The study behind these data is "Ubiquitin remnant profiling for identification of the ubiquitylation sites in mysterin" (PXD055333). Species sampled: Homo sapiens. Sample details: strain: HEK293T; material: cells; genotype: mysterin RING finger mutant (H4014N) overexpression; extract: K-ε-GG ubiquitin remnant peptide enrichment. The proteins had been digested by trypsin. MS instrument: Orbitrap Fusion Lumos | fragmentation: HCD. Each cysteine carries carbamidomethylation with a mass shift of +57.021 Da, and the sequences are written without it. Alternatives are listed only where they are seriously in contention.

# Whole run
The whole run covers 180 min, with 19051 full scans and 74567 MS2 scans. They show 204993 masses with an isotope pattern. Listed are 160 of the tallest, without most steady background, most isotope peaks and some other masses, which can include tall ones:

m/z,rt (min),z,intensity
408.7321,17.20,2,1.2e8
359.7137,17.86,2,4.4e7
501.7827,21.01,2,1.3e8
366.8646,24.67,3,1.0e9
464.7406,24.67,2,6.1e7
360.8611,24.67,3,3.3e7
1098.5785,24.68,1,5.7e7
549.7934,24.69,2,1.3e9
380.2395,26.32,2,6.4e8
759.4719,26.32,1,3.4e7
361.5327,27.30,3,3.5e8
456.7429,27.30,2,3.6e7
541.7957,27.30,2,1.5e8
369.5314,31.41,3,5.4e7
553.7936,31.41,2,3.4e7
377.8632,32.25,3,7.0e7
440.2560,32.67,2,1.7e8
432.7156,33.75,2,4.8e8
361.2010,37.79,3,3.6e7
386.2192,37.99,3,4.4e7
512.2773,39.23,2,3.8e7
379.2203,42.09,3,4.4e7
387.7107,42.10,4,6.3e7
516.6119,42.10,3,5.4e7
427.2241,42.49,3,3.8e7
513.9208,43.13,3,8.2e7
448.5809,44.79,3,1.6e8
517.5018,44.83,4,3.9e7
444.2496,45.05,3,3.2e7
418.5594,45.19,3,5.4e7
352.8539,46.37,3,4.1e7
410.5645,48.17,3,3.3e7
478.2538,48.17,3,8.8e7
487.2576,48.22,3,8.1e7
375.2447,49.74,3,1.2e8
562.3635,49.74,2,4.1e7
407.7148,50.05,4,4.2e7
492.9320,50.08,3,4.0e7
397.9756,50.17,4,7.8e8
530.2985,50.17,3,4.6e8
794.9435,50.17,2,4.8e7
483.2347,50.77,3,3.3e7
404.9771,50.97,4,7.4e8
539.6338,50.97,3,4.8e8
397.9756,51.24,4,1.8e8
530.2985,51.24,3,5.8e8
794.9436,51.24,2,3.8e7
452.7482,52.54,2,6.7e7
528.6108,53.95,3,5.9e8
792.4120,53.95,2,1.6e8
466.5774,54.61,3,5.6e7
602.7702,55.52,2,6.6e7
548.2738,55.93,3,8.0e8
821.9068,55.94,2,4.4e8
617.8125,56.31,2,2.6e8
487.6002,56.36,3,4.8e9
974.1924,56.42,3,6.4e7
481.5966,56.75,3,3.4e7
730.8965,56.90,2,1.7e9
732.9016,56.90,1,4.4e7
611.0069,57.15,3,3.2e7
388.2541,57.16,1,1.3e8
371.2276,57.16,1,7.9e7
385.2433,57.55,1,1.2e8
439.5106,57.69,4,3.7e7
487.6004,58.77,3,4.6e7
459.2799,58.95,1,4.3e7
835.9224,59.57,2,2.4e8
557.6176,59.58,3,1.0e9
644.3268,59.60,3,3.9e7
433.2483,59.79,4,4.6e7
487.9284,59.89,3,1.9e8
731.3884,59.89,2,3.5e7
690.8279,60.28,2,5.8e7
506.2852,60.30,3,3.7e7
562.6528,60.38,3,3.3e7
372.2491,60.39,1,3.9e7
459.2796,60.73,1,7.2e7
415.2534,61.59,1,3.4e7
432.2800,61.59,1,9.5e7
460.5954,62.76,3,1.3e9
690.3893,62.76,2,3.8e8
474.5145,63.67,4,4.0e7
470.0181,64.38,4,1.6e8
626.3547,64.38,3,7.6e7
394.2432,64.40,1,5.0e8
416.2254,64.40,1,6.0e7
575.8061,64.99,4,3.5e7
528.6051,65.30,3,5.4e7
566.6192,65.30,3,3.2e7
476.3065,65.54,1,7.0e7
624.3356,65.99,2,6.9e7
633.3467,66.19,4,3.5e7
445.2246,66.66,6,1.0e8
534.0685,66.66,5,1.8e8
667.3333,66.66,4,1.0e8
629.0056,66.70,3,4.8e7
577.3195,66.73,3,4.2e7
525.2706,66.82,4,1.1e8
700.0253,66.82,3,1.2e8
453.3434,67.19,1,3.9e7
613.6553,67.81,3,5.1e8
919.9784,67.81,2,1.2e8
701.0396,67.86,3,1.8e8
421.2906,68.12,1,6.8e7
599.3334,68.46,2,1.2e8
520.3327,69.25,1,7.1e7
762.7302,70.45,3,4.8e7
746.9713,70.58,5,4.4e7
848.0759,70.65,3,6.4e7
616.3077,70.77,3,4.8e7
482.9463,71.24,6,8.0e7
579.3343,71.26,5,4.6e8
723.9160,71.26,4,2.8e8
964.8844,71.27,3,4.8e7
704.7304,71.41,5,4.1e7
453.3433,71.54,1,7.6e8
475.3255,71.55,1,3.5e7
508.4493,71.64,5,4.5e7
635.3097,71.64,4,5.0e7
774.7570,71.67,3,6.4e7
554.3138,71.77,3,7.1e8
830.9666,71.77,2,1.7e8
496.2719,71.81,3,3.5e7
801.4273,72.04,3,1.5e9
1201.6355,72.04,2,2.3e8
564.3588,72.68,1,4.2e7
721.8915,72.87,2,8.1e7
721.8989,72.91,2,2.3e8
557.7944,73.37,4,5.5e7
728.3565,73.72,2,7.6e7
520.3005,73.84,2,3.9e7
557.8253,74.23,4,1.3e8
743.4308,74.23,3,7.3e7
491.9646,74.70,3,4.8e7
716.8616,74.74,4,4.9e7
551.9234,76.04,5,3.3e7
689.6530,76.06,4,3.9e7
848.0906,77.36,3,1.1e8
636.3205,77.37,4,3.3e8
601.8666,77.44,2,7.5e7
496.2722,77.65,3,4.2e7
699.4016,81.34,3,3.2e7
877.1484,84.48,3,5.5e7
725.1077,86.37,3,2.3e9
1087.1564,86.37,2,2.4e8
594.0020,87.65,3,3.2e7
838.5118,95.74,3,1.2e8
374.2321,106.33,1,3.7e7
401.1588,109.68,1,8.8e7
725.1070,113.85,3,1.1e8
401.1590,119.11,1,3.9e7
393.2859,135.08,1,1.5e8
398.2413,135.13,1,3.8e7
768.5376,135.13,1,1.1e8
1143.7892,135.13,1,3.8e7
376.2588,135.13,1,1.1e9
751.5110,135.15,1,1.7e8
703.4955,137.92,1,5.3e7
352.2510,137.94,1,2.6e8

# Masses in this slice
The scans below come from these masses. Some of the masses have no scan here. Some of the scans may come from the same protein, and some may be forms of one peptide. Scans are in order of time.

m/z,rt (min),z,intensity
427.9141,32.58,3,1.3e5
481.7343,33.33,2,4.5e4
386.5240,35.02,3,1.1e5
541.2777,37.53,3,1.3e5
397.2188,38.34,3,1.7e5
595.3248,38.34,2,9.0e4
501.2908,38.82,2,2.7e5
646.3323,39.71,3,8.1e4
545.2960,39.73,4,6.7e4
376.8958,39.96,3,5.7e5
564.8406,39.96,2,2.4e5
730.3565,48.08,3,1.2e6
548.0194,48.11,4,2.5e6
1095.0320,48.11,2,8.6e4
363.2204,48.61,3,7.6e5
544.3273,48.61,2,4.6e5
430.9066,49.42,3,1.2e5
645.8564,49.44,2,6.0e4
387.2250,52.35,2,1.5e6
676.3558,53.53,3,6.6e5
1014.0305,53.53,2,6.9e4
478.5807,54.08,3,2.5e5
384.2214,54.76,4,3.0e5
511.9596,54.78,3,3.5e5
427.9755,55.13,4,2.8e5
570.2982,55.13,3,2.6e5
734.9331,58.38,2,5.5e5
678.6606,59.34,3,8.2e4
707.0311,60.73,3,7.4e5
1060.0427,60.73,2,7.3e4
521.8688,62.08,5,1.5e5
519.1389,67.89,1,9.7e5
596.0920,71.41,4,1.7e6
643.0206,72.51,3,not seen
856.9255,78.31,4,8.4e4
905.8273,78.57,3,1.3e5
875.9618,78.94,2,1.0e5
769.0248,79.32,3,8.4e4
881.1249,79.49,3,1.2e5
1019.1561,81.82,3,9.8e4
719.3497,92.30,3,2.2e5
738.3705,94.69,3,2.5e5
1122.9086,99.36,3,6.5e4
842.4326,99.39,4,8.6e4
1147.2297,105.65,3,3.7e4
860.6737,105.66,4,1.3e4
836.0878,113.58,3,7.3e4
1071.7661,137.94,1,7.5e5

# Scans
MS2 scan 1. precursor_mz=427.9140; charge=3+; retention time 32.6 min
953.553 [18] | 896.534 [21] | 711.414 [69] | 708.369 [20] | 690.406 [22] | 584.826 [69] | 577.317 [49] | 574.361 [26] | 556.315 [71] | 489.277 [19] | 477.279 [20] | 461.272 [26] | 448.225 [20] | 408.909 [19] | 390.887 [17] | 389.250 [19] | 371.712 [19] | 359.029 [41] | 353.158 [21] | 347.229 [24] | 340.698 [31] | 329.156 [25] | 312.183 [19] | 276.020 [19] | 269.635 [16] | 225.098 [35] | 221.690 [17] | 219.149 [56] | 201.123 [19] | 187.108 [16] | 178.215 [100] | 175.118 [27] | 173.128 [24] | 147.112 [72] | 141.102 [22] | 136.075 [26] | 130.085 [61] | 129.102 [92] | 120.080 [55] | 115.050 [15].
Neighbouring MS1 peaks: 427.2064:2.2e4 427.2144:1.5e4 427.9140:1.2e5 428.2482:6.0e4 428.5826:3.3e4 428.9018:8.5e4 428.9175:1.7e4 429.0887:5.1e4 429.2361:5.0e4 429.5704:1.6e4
ID: ISQK(gg)HINSIK (prob. 0.99)
From: Synaptosomal-associated protein 29 (SNAP29, O95721)
Peak identities: 129.102 -> y1-H2O | 130.085 -> y1-NH3 | 147.112 -> y1 | 173.128 -> a2 | 201.123 -> b2 | 347.229 -> y3 | 461.272 -> y4 | 477.279 -> y7++ | 574.361 -> y5 | 584.826 -> y9++ | 711.414 -> y6 | 953.553 -> y7

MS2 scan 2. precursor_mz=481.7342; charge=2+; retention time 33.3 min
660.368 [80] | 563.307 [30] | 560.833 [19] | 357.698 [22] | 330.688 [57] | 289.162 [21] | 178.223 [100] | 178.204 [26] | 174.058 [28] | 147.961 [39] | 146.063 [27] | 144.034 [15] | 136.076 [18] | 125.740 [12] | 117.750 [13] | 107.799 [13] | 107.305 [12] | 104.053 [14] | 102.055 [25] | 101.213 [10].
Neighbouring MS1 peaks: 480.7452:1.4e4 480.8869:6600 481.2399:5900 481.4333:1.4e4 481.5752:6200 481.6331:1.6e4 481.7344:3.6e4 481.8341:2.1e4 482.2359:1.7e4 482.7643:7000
ID: (ac)-MEPSSK(gg)K (prob. 0.55); (ac)-MEPSSKK(gg) (prob. 0.40)
The doubt is over which residue is modified.
From: Solute carrier family 2, facilitated glucose transporter member 1 (SLC2A1, P11166)
Peak identities (top candidate): 102.055 -> imm. E | 104.053 -> imm. M | 146.063 -> a1 | 174.058 -> b1 | 330.688 -> y5++ | 563.307 -> y4 | 660.368 -> y5

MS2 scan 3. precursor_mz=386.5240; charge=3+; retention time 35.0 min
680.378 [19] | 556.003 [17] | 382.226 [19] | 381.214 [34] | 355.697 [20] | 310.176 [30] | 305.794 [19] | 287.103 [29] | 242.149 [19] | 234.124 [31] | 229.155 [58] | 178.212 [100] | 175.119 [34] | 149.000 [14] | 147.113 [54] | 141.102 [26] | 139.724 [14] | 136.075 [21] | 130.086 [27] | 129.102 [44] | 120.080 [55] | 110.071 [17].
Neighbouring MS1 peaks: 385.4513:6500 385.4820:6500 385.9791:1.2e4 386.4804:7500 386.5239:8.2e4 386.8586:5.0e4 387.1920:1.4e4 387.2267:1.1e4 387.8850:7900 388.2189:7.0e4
ID: none found

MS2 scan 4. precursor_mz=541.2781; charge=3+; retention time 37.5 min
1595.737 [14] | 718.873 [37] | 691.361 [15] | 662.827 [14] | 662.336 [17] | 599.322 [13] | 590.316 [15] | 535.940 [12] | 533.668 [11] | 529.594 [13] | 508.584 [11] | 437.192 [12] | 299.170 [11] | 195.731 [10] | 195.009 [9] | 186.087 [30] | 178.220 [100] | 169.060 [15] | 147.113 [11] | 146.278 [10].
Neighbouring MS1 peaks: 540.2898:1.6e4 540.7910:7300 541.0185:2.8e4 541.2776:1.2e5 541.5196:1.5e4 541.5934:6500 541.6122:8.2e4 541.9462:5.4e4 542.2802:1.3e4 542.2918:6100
ID: GQLNK(gg)EFTGKEEK (prob. 0.90)
From: Fanconi anemia group D2 protein (FANCD2, Q9BXW9)
Peak identities: 147.113 -> y1 | 169.060 -> b2-NH3 | 186.087 -> b2 | 299.170 -> b3 | 590.316 -> y5 | 662.336 -> y10++ | 691.361 -> y6 | 718.873 -> y11++

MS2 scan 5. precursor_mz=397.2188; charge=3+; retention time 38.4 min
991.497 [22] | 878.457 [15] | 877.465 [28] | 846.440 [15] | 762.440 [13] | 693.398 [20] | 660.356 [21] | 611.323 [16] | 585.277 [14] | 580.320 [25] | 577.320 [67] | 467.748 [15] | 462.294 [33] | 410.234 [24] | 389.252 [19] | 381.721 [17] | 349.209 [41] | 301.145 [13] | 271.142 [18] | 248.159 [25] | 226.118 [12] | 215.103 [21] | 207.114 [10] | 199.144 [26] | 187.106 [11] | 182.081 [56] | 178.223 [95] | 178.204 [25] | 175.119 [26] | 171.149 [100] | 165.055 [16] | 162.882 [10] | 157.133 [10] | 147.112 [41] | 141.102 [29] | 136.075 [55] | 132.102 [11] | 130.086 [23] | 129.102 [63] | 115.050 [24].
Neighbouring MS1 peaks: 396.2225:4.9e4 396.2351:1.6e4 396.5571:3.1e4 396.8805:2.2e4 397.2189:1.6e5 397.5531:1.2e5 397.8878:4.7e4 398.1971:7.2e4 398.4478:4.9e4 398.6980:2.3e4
ID: VVDGK(gg)DLTTK (prob. 0.99)
From: Fanconi anemia group D2 protein (FANCD2, Q9BXW9)
Peak identities: 129.102 -> y1-H2O | 130.086 -> y1-NH3 | 147.112 -> y1 | 171.149 -> a2 | 199.144 -> b2 | 248.159 -> y2 | 349.209 -> y3 | 410.234 -> y6++ | 462.294 -> y4 | 577.320 -> y5 | 991.497 -> y8

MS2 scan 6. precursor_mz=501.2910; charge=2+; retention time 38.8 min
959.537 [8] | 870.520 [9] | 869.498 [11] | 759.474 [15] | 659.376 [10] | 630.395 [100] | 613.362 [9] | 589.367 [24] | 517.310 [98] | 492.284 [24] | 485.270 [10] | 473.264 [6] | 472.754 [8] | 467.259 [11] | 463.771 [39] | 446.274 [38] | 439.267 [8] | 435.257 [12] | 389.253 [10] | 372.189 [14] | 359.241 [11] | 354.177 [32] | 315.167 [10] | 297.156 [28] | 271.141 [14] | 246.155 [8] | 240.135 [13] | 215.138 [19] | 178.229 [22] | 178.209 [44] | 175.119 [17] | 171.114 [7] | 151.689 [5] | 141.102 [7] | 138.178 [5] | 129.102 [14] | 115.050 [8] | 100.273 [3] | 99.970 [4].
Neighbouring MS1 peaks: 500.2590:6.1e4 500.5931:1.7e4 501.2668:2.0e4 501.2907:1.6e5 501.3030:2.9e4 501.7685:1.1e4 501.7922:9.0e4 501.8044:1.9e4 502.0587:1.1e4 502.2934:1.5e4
ID: EK(gg)IASLAR (prob. 0.99)
From: Fanconi anemia group D2 protein (FANCD2, Q9BXW9)
Peak identities: 175.119 -> y1 | 246.155 -> y2 | 354.177 -> b2-H2O | 359.241 -> y3 | 372.189 -> b2 | 446.274 -> y4 | 467.259 -> b3-H2O | 485.270 -> b3 | 492.284 -> precursor-H2O++ | 517.310 -> y5 | 613.362 -> y6-NH3 | 630.395 -> y6

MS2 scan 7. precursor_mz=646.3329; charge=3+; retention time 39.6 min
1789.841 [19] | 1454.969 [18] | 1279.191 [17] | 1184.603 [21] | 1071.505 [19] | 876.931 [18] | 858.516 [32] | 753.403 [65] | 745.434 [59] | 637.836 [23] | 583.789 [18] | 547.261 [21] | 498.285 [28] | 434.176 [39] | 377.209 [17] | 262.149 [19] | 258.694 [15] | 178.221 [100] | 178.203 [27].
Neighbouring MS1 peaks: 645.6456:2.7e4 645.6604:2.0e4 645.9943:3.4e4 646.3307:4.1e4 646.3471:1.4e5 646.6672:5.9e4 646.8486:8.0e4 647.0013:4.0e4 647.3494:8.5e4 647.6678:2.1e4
ID: ERVEEK(gg)EGIPPQQQR (prob. 0.60); something unlisted (prob. 0.40)
From: Ubiquitin-like protein NEDD8 (NEDD8, Q15843), if the peptide is right
Peak identities: 377.209 -> y6++ | 583.789 -> b9-H2O++ | 753.403 -> y6 | 1071.505 -> b8 | 1184.603 -> b9

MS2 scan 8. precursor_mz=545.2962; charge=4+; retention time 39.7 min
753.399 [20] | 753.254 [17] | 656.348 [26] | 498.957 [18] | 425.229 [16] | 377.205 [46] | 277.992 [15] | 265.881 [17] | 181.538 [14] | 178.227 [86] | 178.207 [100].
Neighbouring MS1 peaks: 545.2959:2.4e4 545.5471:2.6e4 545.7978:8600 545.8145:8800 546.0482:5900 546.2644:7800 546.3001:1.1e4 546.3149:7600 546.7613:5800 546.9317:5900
ID: IKERVEEK(gg)EGIPPQQQR (prob. 0.30); IK(gg)ERVEEKEGIPPQQQR (prob. 0.30); something unlisted (prob. 0.40)
The doubt is over which residue is modified.
From: Ubiquitin-like protein NEDD8 (NEDD8, Q15843), if the peptide is right
Peak identities (top candidate): 377.205 -> y6++ | 425.229 -> y7-NH3++ | 656.348 -> y5 | 753.399 -> y6

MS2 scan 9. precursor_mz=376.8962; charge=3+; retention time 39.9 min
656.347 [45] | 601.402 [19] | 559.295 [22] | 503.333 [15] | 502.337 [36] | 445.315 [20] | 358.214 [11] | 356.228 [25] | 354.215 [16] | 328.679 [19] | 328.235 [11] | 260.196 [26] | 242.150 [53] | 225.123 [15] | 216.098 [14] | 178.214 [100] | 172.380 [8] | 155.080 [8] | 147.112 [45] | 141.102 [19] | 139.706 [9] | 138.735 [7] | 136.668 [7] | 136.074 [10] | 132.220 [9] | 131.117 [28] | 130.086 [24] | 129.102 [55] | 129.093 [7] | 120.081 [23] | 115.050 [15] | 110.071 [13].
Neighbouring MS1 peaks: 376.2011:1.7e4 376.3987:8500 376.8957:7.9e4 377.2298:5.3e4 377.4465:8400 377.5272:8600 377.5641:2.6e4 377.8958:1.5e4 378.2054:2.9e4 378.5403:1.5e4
ID: LQASQVK(gg)LK (prob. 0.95)
From: Fanconi anemia group D2 protein (FANCD2, Q9BXW9)
Peak identities: 129.102 -> y1-H2O | 130.086 -> y1-NH3 | 147.112 -> y1 | 225.123 -> b2-NH3 | 242.150 -> b2 | 260.196 -> y2 | 502.337 -> y3 | 601.402 -> y4

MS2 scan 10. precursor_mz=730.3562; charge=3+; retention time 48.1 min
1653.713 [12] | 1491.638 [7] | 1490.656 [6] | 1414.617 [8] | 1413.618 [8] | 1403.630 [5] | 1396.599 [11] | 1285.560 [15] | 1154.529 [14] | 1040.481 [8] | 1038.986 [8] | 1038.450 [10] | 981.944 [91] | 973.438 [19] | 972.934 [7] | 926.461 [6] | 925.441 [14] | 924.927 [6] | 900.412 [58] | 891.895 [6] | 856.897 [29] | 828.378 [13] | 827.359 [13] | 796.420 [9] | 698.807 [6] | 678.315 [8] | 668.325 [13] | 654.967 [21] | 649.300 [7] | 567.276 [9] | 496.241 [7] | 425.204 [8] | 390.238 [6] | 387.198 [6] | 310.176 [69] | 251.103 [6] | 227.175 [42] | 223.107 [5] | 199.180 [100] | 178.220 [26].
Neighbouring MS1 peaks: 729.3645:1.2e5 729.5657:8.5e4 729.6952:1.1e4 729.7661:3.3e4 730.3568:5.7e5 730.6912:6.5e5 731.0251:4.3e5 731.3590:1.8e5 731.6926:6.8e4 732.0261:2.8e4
ID: LIYSGK(gg)QMNDEKTAADYK (prob. 0.99)
From: Ubiquitin-like protein NEDD8 (NEDD8, Q15843)
Peak identities: 199.180 -> a2 | 223.107 -> int YS-CO | 227.175 -> b2 | 251.103 -> int YS | 310.176 -> y2 | 387.198 -> int SGK(gg) | 390.238 -> b3 | 425.204 -> y3 | 496.241 -> y4 | 567.276 -> y5 | 654.967 -> y16+++ | 668.325 -> y6 | 698.807 -> y12-NH3++ | 796.420 -> y7 | 828.378 -> y13++ | 856.897 -> y14++ | 891.895 -> y15-NH3++ | 900.412 -> y15++ | 972.934 -> y16-H2O++ | 973.438 -> y16-NH3++ | 981.944 -> y16++ | 1040.481 -> y9 | 1154.529 -> y10 | 1285.560 -> y11 | 1396.599 -> y12-NH3 | 1413.618 -> y12 | 1414.617 -> y12 iso1

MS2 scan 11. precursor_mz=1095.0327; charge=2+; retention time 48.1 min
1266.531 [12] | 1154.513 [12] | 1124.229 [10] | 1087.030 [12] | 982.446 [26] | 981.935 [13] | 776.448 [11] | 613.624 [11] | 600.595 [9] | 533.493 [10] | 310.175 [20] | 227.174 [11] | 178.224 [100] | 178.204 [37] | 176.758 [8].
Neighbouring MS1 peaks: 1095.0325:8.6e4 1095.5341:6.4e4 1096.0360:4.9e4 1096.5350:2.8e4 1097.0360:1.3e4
ID: LIYSGK(gg)QMNDEKTAADYK (prob. 0.40); LIYSGKQMNDEK(gg)TAADYK (prob. 0.15); something unlisted (prob. 0.45)
The doubt is over which residue is modified.
From: Ubiquitin-like protein NEDD8 (NEDD8, Q15843), if the peptide is right
Peak identities (top candidate): 227.174 -> b2 | 310.175 -> y2 | 981.935 -> y16++ | 1154.513 -> y10

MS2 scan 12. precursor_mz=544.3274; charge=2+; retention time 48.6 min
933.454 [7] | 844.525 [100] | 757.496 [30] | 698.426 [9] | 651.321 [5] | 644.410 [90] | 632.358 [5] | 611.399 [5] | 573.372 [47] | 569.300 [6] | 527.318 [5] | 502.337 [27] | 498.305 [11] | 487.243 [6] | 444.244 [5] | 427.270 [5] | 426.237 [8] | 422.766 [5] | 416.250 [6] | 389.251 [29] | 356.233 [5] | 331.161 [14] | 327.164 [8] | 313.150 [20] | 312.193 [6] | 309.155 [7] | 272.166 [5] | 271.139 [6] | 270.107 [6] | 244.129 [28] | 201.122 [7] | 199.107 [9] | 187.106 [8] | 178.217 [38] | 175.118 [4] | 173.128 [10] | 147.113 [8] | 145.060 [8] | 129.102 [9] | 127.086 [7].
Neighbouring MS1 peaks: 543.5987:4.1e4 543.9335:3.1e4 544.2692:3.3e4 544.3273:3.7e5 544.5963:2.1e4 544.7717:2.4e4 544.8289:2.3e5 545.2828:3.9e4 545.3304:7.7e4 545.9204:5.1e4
ID: SGVSLAALK(gg)K (prob. 0.95)
From: Histone H1.4 (H1-4, P10412) (or a close relative)
Peak identities: 129.102 -> y1-H2O | 145.060 -> b2 | 147.113 -> y1 | 173.128 -> int SL-CO | 187.106 -> int VS | 201.122 -> int SL | 244.129 -> b3 | 313.150 -> b4-H2O | 331.161 -> b4 | 389.251 -> y2 | 416.250 -> a5 | 422.766 -> y7++ | 426.237 -> b5-H2O | 427.270 -> int ALK(gg) | 444.244 -> b5 | 498.305 -> int AALK(gg) | 502.337 -> y3 | 573.372 -> y4 | 644.410 -> y5 | 757.496 -> y6 | 844.525 -> y7

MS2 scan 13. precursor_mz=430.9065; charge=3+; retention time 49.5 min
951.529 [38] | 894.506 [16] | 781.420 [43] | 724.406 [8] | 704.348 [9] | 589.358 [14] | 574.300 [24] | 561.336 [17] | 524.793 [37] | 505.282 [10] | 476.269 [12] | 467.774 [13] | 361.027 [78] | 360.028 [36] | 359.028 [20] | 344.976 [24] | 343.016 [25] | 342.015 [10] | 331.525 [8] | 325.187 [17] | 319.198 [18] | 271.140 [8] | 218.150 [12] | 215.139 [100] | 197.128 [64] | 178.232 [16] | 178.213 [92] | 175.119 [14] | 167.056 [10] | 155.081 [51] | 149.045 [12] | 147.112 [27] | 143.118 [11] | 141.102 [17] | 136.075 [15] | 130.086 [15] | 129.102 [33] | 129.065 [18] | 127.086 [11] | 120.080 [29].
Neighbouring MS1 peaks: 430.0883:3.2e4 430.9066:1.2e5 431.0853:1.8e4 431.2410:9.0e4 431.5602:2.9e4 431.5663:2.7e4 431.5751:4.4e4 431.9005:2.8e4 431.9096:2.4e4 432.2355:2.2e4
ID: EIPGIGYK(gg)TAK (prob. 0.99)
From: DNA polymerase iota (POLI, Q9UNA4)
Peak identities: 129.102 -> y1-H2O | 130.086 -> y1-NH3 | 136.075 -> imm. Y | 147.112 -> y1 | 215.139 -> a2 | 218.150 -> y2 | 319.198 -> y3 | 325.187 -> int PGIG | 476.269 -> y8++ | 524.793 -> y9++ | 561.336 -> y4 | 724.406 -> y5 | 781.420 -> y6 | 894.506 -> y7 | 951.529 -> y8

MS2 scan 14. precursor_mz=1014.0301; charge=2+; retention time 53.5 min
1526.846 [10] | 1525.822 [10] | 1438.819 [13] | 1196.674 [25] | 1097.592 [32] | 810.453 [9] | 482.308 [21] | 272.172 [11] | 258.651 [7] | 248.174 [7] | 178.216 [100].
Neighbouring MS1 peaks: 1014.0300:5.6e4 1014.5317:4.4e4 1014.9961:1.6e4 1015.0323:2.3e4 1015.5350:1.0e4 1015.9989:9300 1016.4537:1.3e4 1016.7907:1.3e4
ID: GNTQTSK(gg)VSSLQAEPLPR (prob. 0.90)
From: Rab3 GTPase-activating protein non-catalytic subunit (RAB3GAP2, Q9H2M9)
Peak identities: 272.172 -> y2 | 482.308 -> y4 | 810.453 -> y7 | 1097.592 -> y10 | 1196.674 -> y11 | 1438.819 -> y12 | 1525.822 -> y13

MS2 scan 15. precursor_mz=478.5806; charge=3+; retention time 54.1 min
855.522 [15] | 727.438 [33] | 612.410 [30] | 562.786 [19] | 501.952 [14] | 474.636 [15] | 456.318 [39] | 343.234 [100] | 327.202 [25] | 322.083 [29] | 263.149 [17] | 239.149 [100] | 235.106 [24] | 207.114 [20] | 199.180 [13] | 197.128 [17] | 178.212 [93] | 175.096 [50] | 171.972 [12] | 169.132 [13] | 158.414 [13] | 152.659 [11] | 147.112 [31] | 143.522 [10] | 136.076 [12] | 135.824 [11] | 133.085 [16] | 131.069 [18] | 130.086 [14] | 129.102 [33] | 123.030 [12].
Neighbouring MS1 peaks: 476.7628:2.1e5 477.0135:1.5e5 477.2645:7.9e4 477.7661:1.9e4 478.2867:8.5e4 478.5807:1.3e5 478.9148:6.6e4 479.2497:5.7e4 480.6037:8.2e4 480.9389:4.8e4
ID: FSDDK(gg)DGVLPVK (prob. 0.99)
From: Rab3 GTPase-activating protein non-catalytic subunit (RAB3GAP2, Q9H2M9)
Peak identities: 129.102 -> y1-H2O | 130.086 -> y1-NH3 | 147.112 -> y1 | 207.114 -> a2 | 235.106 -> b2 | 343.234 -> y3 | 456.318 -> y4 | 612.410 -> y6 | 727.438 -> y7

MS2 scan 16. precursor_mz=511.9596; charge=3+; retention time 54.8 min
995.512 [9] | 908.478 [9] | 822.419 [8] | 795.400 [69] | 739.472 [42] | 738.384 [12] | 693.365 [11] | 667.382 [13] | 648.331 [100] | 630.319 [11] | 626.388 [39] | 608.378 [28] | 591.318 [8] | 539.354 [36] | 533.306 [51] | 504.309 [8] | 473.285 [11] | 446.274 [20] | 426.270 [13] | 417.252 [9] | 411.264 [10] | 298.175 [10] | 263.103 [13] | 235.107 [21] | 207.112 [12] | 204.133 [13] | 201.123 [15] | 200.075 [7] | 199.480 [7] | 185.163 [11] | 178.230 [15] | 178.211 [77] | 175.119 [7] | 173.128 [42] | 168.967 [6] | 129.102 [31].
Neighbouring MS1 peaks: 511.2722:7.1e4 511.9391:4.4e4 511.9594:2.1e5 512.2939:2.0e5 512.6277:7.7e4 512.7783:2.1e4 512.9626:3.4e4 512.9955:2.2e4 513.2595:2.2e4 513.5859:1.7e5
ID: TVKPLSLFDSK(gg)GK (prob. 0.99)
From: Rab3 GTPase-activating protein non-catalytic subunit (RAB3GAP2, Q9H2M9)
Peak identities: 129.102 -> y1-H2O | 173.128 -> a2 | 201.123 -> b2 | 204.133 -> y2 | 235.107 -> int FD-CO | 263.103 -> int FD | 298.175 -> int PLS | 426.270 -> b4 | 446.274 -> y3 | 533.306 -> y4 | 539.354 -> b5 | 608.378 -> b6-H2O | 626.388 -> b6 | 630.319 -> y5-H2O | 648.331 -> y5 | 667.382 -> y11++ | 739.472 -> b7 | 795.400 -> y6 | 908.478 -> y7 | 995.512 -> y8

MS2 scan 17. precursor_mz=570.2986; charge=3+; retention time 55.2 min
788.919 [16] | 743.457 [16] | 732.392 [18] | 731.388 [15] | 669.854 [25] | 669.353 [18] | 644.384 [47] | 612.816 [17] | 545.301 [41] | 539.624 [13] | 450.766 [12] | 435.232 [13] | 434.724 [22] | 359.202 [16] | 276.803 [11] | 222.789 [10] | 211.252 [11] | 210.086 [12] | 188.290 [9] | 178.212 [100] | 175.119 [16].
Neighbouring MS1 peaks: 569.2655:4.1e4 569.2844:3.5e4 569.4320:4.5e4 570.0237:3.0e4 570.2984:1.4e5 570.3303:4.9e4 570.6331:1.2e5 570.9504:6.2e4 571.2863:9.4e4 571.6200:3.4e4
ID: EK(gg)LDLQHCVLPSR (prob. 0.99)
From: Fanconi anemia group D2 protein (FANCD2, Q9BXW9)
Peak identities: 175.119 -> y1 | 359.202 -> y3 | 434.724 -> y7++ | 612.816 -> y10++ | 669.353 -> y11++ | 669.854 -> y11++ iso1 | 731.388 -> y6

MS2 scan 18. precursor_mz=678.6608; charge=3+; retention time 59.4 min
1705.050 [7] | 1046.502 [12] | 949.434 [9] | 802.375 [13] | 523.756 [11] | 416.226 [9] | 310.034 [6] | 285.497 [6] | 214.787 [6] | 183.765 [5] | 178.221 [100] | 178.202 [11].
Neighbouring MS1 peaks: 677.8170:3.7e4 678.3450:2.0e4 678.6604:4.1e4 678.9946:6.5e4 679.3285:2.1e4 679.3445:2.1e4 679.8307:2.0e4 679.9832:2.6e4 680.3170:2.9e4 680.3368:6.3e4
ID: VPEK(gg)ADFSPFGNSQGPSR (prob. 0.60); something unlisted (prob. 0.40)
From: Rab3 GTPase-activating protein non-catalytic subunit (RAB3GAP2, Q9H2M9), if the peptide is right
Peak identities: 416.226 -> y4 | 523.756 -> y10++ | 802.375 -> y8 | 1046.502 -> y10

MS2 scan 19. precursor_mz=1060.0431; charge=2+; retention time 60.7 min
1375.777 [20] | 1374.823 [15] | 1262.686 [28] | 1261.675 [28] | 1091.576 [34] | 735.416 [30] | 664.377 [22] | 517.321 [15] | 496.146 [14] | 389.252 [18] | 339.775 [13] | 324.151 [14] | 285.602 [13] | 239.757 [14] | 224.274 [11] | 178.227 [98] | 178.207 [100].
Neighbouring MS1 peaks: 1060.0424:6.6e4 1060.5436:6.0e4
ID: TGESQNQLAVDQIAFQK(gg)K (prob. 0.85); something unlisted (prob. 0.15)
From: Fanconi anemia group D2 protein (FANCD2, Q9BXW9)
Peak identities: 389.252 -> y2 | 664.377 -> y4 | 735.416 -> y5 | 1091.576 -> y8 | 1261.675 -> y10 | 1262.686 -> y10 iso1

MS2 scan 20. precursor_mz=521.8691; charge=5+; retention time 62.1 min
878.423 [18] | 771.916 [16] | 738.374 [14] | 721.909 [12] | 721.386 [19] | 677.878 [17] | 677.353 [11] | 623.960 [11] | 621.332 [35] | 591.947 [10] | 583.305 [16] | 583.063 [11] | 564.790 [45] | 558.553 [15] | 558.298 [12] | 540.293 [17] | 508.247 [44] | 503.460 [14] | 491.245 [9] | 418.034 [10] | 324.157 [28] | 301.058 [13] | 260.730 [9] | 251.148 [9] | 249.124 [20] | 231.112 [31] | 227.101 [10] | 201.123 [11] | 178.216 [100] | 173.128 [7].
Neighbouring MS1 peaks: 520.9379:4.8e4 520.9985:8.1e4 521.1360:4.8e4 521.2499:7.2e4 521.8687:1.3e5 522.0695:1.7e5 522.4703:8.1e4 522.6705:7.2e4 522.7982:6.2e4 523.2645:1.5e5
ID: EFTGK(gg)EEKTSLLLHNSHAFFR (prob. 0.50); EFTGKEEK(gg)TSLLLHNSHAFFR (prob. 0.40)
The doubt is over which residue is modified.
From: Fanconi anemia group D2 protein (FANCD2, Q9BXW9)
Peak identities (top candidate): 173.128 -> int SL-CO | 201.123 -> int SL | 249.124 -> a2 | 508.247 -> y8++ | 540.293 -> y4 | 564.790 -> y9++ | 621.332 -> y10++ | 677.353 -> y5 | 677.878 -> y11++ | 721.386 -> y12++ | 771.916 -> y13++ | 878.423 -> y7

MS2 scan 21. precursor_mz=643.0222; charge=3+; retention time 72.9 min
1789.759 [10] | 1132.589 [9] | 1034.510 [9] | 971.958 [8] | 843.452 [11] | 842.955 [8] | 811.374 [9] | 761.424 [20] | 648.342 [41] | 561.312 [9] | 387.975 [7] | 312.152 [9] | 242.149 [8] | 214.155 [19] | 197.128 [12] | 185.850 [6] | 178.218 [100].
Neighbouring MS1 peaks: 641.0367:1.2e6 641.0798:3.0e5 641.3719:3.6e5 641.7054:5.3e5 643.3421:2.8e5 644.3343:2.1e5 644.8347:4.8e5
ID: QLPVDIQEEILSGK(gg)SR selected as M+1 (prob. 0.90)
From: DNA polymerase iota (POLI, Q9UNA4)
Peak identities: 197.128 -> int PV | 214.155 -> a2 | 242.149 -> b2 | 312.152 -> int PVD | 561.312 -> y4 | 648.342 -> y5 | 761.424 -> y6 | 842.955 -> y14++ | 843.452 -> y14++ iso1 | 1034.510 -> b9-H2O | 1132.589 -> y9

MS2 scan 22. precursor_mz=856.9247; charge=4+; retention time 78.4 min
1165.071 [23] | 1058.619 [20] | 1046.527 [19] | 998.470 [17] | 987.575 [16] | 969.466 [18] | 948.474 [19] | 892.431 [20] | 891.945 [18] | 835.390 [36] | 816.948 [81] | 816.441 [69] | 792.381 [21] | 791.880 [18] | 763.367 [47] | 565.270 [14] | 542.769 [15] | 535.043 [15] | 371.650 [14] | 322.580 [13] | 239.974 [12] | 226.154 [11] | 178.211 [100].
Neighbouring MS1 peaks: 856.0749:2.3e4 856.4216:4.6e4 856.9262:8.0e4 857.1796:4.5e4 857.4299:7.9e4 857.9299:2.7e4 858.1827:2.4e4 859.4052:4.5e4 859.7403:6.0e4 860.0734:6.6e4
ID: IQK(gg)LSFGEDNSPVILSGPPQSFSEEDSFKK (prob. 0.60); something unlisted (prob. 0.40)
From: DNA polymerase iota (POLI, Q9UNA4), if the peptide is right
Peak identities: 763.367 -> y13++ | 791.880 -> y14++ | 792.381 -> y14++ iso1 | 835.390 -> y15++ | 891.945 -> y16++ | 948.474 -> y17++ | 969.466 -> y8 | 1046.527 -> y19++

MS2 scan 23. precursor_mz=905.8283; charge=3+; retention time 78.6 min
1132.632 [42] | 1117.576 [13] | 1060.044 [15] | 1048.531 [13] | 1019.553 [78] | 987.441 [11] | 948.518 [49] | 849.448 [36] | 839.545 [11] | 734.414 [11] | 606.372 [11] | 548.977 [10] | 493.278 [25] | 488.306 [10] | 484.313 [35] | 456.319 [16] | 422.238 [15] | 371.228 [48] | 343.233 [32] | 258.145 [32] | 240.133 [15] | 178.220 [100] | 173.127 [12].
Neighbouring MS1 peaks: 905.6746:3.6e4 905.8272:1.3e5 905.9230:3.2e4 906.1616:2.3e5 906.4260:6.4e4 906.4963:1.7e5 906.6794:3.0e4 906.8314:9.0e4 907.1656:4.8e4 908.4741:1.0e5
ID: ISGIILK(gg)TGESQNQLAVDQIAFQK (prob. 0.99)
From: Fanconi anemia group D2 protein (FANCD2, Q9BXW9)
Peak identities: 173.127 -> a2 | 240.133 -> b3-H2O | 258.145 -> b3 | 343.233 -> a4 | 371.228 -> b4 | 422.238 -> y3 | 456.319 -> a5 | 484.313 -> b5 | 493.278 -> y4 | 606.372 -> y5 | 734.414 -> y6 | 839.545 -> b7 | 849.448 -> y7 | 948.518 -> y8 | 1019.553 -> y9 | 1060.044 -> y18++ | 1132.632 -> y10

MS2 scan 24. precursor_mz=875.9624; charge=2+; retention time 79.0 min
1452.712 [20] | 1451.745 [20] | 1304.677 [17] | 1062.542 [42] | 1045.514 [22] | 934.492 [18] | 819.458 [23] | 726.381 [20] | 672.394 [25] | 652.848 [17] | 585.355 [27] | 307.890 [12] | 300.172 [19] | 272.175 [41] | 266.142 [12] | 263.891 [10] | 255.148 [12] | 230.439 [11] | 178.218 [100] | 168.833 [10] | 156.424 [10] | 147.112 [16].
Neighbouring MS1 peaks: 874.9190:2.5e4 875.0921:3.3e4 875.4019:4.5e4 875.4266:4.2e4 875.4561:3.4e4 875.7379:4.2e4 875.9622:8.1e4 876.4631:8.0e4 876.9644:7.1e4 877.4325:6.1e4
ID: WIFK(gg)QDFSPEVLK (prob. 0.99)
From: Rab3 GTPase-activating protein non-catalytic subunit (RAB3GAP2, Q9H2M9)
Peak identities: 147.112 -> y1 | 272.175 -> a2 | 300.172 -> b2 | 585.355 -> y5 | 652.848 -> y10++ | 672.394 -> y6 | 726.381 -> y11++ | 819.458 -> y7 | 934.492 -> y8 | 1045.514 -> y9-NH3 | 1062.542 -> y9 | 1304.677 -> y10 | 1451.745 -> y11

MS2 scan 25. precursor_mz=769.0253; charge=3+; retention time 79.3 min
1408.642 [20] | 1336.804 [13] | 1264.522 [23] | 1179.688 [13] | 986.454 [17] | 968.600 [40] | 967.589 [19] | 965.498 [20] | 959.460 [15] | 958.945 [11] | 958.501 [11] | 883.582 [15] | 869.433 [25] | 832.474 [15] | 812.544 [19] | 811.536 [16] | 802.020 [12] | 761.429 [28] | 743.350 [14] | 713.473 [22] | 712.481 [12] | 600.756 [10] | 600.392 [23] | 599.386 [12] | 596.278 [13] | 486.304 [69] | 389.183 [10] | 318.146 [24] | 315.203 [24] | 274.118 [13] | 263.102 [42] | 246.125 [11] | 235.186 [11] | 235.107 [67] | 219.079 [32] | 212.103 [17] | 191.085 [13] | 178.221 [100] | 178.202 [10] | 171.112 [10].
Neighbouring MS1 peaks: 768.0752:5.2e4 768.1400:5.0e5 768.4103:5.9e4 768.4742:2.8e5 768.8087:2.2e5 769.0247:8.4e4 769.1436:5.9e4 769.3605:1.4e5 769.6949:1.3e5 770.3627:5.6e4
ID: DFAGPYFVSEDNMAFGK(gg)PAK (prob. 0.75); DFAGPYFVSEDNMAFGKPAK(gg) (prob. 0.15)
The doubt is over which residue is modified.
From: Transmembrane protein 222 (TMEM222, Q9H0R3)
Peak identities (top candidate): 235.107 -> a2 | 263.102 -> b2 | 315.203 -> y3 | 318.146 -> int GPY | 389.183 -> int AGPY | 761.429 -> y6 | 832.474 -> y7 | 986.454 -> y17++ | 1408.642 -> y12

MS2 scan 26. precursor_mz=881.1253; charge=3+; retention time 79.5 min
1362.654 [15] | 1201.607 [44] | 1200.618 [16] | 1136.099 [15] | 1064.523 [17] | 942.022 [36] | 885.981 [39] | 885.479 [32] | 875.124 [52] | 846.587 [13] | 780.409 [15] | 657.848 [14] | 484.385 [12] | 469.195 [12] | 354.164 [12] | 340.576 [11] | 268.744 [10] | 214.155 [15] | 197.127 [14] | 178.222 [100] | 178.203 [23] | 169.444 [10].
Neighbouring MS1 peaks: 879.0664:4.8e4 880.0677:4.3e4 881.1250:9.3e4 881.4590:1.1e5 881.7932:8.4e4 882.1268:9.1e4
ID: QLEDCLILQTLLHSK(gg)GNTQTSK (prob. 0.75); QLEDCLILQTLLHSKGNTQTSK(gg) (prob. 0.15)
The doubt is over which residue is modified.
From: Rab3 GTPase-activating protein non-catalytic subunit (RAB3GAP2, Q9H2M9)
Peak identities (top candidate): 214.155 -> a2 | 354.164 -> b3-NH3 | 469.195 -> b4-NH3 | 657.848 -> y11++ | 780.409 -> b13-H2O++ | 875.124 -> precursor-H2O+++ | 885.479 -> y15++ | 885.981 -> y15++ iso1 | 942.022 -> y16++ | 1064.523 -> y9 | 1136.099 -> y19++ | 1200.618 -> y20++ | 1201.607 -> y10

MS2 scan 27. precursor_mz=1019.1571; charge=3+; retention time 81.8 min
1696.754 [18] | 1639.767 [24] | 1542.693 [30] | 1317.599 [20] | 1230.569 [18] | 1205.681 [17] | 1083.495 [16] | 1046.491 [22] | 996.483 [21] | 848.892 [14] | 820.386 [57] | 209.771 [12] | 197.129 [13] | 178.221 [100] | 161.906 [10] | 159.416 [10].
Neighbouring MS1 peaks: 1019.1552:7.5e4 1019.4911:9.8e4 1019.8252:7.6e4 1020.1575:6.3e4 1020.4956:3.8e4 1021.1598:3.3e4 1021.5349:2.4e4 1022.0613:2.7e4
ID: LSFGEDNSPVILSGPPQSFSEEDSFK(gg)K (prob. 0.80); LSFGEDNSPVILSGPPQSFSEEDSFKK(gg) (prob. 0.10)
The doubt is over which residue is modified.
From: DNA polymerase iota (POLI, Q9UNA4)
Peak identities (top candidate): 197.129 -> int PV | 820.386 -> y13++ | 848.892 -> y14++ | 996.483 -> y7 | 1046.491 -> b10 | 1083.495 -> y8 | 1230.569 -> y9 | 1317.599 -> y10 | 1542.693 -> y12 | 1639.767 -> y13 | 1696.754 -> y14

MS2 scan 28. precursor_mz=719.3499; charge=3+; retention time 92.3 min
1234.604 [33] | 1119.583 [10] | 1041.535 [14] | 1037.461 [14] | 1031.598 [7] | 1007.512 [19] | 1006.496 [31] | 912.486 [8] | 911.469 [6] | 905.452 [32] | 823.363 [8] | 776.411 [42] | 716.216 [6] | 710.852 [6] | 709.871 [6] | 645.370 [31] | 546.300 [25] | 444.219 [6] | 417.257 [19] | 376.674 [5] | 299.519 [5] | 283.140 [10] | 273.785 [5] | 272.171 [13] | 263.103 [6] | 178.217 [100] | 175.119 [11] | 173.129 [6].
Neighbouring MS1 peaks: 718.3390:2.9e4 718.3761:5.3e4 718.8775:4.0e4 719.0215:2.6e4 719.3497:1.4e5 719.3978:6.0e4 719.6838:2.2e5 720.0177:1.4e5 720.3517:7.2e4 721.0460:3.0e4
ID: LGFDENFVDLTEMVEK(gg)R (prob. 0.99)
From: DNA polymerase iota (POLI, Q9UNA4)
Peak identities: 175.119 -> y1 | 263.103 -> int FD | 417.257 -> y2 | 444.219 -> y6-H2O++ | 546.300 -> y3 | 645.370 -> y4 | 776.411 -> y5 | 823.363 -> b7 | 905.452 -> y6 | 1006.496 -> y7 | 1037.461 -> b9 | 1119.583 -> y8 | 1234.604 -> y9

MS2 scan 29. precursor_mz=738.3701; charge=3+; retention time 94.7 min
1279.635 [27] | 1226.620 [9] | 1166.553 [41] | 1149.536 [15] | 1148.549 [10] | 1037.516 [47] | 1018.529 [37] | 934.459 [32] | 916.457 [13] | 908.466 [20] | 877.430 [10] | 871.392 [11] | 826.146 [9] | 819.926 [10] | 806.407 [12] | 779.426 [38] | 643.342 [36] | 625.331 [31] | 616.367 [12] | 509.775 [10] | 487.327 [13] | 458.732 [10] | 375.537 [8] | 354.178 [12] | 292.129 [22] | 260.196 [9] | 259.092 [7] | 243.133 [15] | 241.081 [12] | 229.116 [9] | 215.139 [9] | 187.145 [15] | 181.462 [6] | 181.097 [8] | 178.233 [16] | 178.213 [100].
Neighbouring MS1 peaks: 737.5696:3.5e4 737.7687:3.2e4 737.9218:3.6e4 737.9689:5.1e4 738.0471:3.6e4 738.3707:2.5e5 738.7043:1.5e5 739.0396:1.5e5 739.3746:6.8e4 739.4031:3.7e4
ID: EK(gg)SAIYQLEEEYENLLK (prob. 0.99)
From: Desmoplakin (DSP, P15924)
Peak identities: 187.145 -> y3++ | 215.139 -> int LE-CO | 241.081 -> int EE-H2O | 243.133 -> int LE | 259.092 -> int EE | 260.196 -> y2 | 292.129 -> int YQ | 354.178 -> b2-H2O | 458.732 -> b7-H2O++ | 487.327 -> y4 | 616.367 -> y5 | 625.331 -> b5-H2O | 643.342 -> b5 | 779.426 -> y6 | 806.407 -> b6 | 908.466 -> y7 | 916.457 -> b7-H2O | 934.459 -> b7 | 1037.516 -> y8 | 1148.549 -> y9-H2O | 1149.536 -> y9-NH3 | 1166.553 -> y9 | 1279.635 -> y10

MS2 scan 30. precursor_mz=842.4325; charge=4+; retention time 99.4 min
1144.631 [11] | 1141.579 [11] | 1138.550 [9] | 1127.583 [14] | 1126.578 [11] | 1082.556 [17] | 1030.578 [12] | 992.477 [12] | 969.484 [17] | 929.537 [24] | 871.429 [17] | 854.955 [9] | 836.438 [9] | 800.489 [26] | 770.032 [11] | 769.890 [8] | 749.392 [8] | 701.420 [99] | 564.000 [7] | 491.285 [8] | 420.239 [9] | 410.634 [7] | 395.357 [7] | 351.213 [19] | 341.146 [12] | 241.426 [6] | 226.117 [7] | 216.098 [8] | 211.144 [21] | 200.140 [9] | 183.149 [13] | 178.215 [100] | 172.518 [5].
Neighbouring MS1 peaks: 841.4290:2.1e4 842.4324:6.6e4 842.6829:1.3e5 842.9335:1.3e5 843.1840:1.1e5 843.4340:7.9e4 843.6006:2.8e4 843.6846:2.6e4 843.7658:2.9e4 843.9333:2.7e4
ID: LPPTLCTWLK(gg)AMDPQDLQNTEVPIATTAK (prob. 0.90)
From: Rab3 GTPase-activating protein non-catalytic subunit (RAB3GAP2, Q9H2M9)
Peak identities: 183.149 -> a2 | 200.140 -> y2-H2O | 211.144 -> b2 | 216.098 -> int NT | 226.117 -> int PQ | 341.146 -> int DPQ | 351.213 -> y7++ | 420.239 -> y4 | 491.285 -> y5 | 701.420 -> y7 | 800.489 -> y8 | 929.537 -> y9 | 969.484 -> b8 | 1030.578 -> y10 | 1082.556 -> b9 | 1127.583 -> y11-NH3 | 1144.631 -> y11

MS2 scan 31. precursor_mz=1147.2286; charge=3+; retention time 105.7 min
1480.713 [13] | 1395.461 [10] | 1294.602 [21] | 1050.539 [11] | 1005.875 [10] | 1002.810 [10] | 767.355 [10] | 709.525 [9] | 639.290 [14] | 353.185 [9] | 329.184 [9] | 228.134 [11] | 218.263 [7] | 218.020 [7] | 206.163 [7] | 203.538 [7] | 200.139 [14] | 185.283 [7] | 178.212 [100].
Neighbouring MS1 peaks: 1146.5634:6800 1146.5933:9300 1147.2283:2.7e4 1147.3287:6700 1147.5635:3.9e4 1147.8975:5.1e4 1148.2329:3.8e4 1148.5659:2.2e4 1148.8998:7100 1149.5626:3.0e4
ID: NITQTLMDTLK(gg)SQELESVDEGLLQFCANK (prob. 0.90)
From: Rab3 GTPase-activating protein non-catalytic subunit (RAB3GAP2, Q9H2M9)
Peak identities: 200.139 -> a2 | 228.134 -> b2 | 329.184 -> b3 | 639.290 -> y5 | 767.355 -> y6 | 1050.539 -> y9 | 1294.602 -> y11 | 1480.713 -> y13

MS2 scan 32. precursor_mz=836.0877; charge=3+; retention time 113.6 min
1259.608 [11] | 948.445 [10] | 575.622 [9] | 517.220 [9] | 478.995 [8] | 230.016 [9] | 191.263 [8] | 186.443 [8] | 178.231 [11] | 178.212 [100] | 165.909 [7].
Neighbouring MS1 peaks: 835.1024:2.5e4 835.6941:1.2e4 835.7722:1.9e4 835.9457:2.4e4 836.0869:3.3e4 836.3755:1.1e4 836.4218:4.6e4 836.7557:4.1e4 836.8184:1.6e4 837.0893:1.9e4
ID: QLQQLISFSMAWANHVFLGCR (prob. 0.60); something unlisted (prob. 0.40)
From: CDKN2A-interacting protein (CDKN2AIP, Q9NXV6), if the peptide is right
Peak identities: 948.445 -> y16++ | 1259.608 -> y10

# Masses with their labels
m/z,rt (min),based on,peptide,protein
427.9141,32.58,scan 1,ISQK(gg)HINSIK,SNAP29
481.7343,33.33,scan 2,(ac)-MEPSSK(gg)K (site uncertain),SLC2A1
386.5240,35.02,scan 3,unknown,-
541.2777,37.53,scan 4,GQLNK(gg)EFTGKEEK,FANCD2
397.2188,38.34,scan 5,VVDGK(gg)DLTTK,FANCD2
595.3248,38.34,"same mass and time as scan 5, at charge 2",VVDGK(gg)DLTTK,FANCD2
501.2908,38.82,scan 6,EK(gg)IASLAR,FANCD2
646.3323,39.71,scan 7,ERVEEK(gg)EGIPPQQQR (uncertain),"NEDD8, if the peptide is right"
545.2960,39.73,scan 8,IKERVEEK(gg)EGIPPQQQR (only a guess),"NEDD8, if the peptide is right"
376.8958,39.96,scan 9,LQASQVK(gg)LK,FANCD2
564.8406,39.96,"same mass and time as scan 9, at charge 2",LQASQVK(gg)LK,FANCD2
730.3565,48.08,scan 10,LIYSGK(gg)QMNDEKTAADYK,NEDD8
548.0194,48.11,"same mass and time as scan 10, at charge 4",LIYSGK(gg)QMNDEKTAADYK,NEDD8
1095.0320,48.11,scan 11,LIYSGK(gg)QMNDEKTAADYK (only a guess),"NEDD8, if the peptide is right"
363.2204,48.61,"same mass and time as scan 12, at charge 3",SGVSLAALK(gg)K,H1-4 (or a close relative)
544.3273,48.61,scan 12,SGVSLAALK(gg)K,H1-4 (or a close relative)
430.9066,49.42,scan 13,EIPGIGYK(gg)TAK,POLI
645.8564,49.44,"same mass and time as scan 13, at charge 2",EIPGIGYK(gg)TAK,POLI
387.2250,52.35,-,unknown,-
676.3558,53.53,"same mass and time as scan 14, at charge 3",GNTQTSK(gg)VSSLQAEPLPR,RAB3GAP2
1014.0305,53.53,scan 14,GNTQTSK(gg)VSSLQAEPLPR,RAB3GAP2
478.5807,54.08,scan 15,FSDDK(gg)DGVLPVK,RAB3GAP2
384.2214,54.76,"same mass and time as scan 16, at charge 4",TVKPLSLFDSK(gg)GK,RAB3GAP2
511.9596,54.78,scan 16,TVKPLSLFDSK(gg)GK,RAB3GAP2
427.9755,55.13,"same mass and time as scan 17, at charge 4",EK(gg)LDLQHCVLPSR,FANCD2
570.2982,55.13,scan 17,EK(gg)LDLQHCVLPSR,FANCD2
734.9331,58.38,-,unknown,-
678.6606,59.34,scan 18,VPEK(gg)ADFSPFGNSQGPSR (uncertain),"RAB3GAP2, if the peptide is right"
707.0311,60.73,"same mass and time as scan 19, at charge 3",TGESQNQLAVDQIAFQK(gg)K,FANCD2
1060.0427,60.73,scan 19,TGESQNQLAVDQIAFQK(gg)K,FANCD2
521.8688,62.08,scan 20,EFTGK(gg)EEKTSLLLHNSHAFFR (site uncertain),FANCD2
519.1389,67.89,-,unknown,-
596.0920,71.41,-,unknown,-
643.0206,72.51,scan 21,QLPVDIQEEILSGK(gg)SR selected as M+1,POLI
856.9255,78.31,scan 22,IQK(gg)LSFGEDNSPVILSGPPQSFSEEDSFKK (uncertain),"POLI, if the peptide is right"
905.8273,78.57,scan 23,ISGIILK(gg)TGESQNQLAVDQIAFQK,FANCD2
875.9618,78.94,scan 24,WIFK(gg)QDFSPEVLK,RAB3GAP2
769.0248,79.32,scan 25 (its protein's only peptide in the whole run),DFAGPYFVSEDNMAFGK(gg)PAK (site uncertain),TMEM222 (rests on one peptide)
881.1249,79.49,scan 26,QLEDCLILQTLLHSK(gg)GNTQTSK (site uncertain),RAB3GAP2
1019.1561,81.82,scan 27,LSFGEDNSPVILSGPPQSFSEEDSFK(gg)K (site uncertain),POLI
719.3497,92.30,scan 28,LGFDENFVDLTEMVEK(gg)R,POLI
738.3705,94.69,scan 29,EK(gg)SAIYQLEEEYENLLK,DSP
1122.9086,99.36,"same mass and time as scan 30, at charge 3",LPPTLCTWLK(gg)AMDPQDLQNTEVPIATTAK,RAB3GAP2
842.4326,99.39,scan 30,LPPTLCTWLK(gg)AMDPQDLQNTEVPIATTAK,RAB3GAP2
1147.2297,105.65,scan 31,NITQTLMDTLK(gg)SQELESVDEGLLQFCANK,RAB3GAP2
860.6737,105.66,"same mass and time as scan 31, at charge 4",NITQTLMDTLK(gg)SQELESVDEGLLQFCANK,RAB3GAP2
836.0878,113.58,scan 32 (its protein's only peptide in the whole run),QLQQLISFSMAWANHVFLGCR (uncertain),"CDKN2AIP, if the peptide is right (rests on one peptide)"
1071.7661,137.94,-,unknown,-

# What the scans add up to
- Scans 4, 5, 6, 9, 17, 19, 20 and 23: 8 peptides of Fanconi anemia group D2 protein (FANCD2, Q9BXW9). These scans cover residues 54-78, 186-195, 303-324, 901-926 and 1153-1160 of its 1451 residues.
- Scans 13, 21, 27 and 28: 4 peptides of DNA polymerase iota (POLI, Q9UNA4). These scans cover residues 148-164, 263-273, 309-335 and 534-549 of its 740 residues. Scan 22 may belong here too.
- Scans 14, 15, 16, 24, 26, 30 and 31: 7 peptides of Rab3 GTPase-activating protein non-catalytic subunit (RAB3GAP2, Q9H2M9). These scans cover residues 611-639, 700-711, 892-924, 945-957, 1175-1187 and 1331-1359 of its 1393 residues. Scan 18 may belong here too.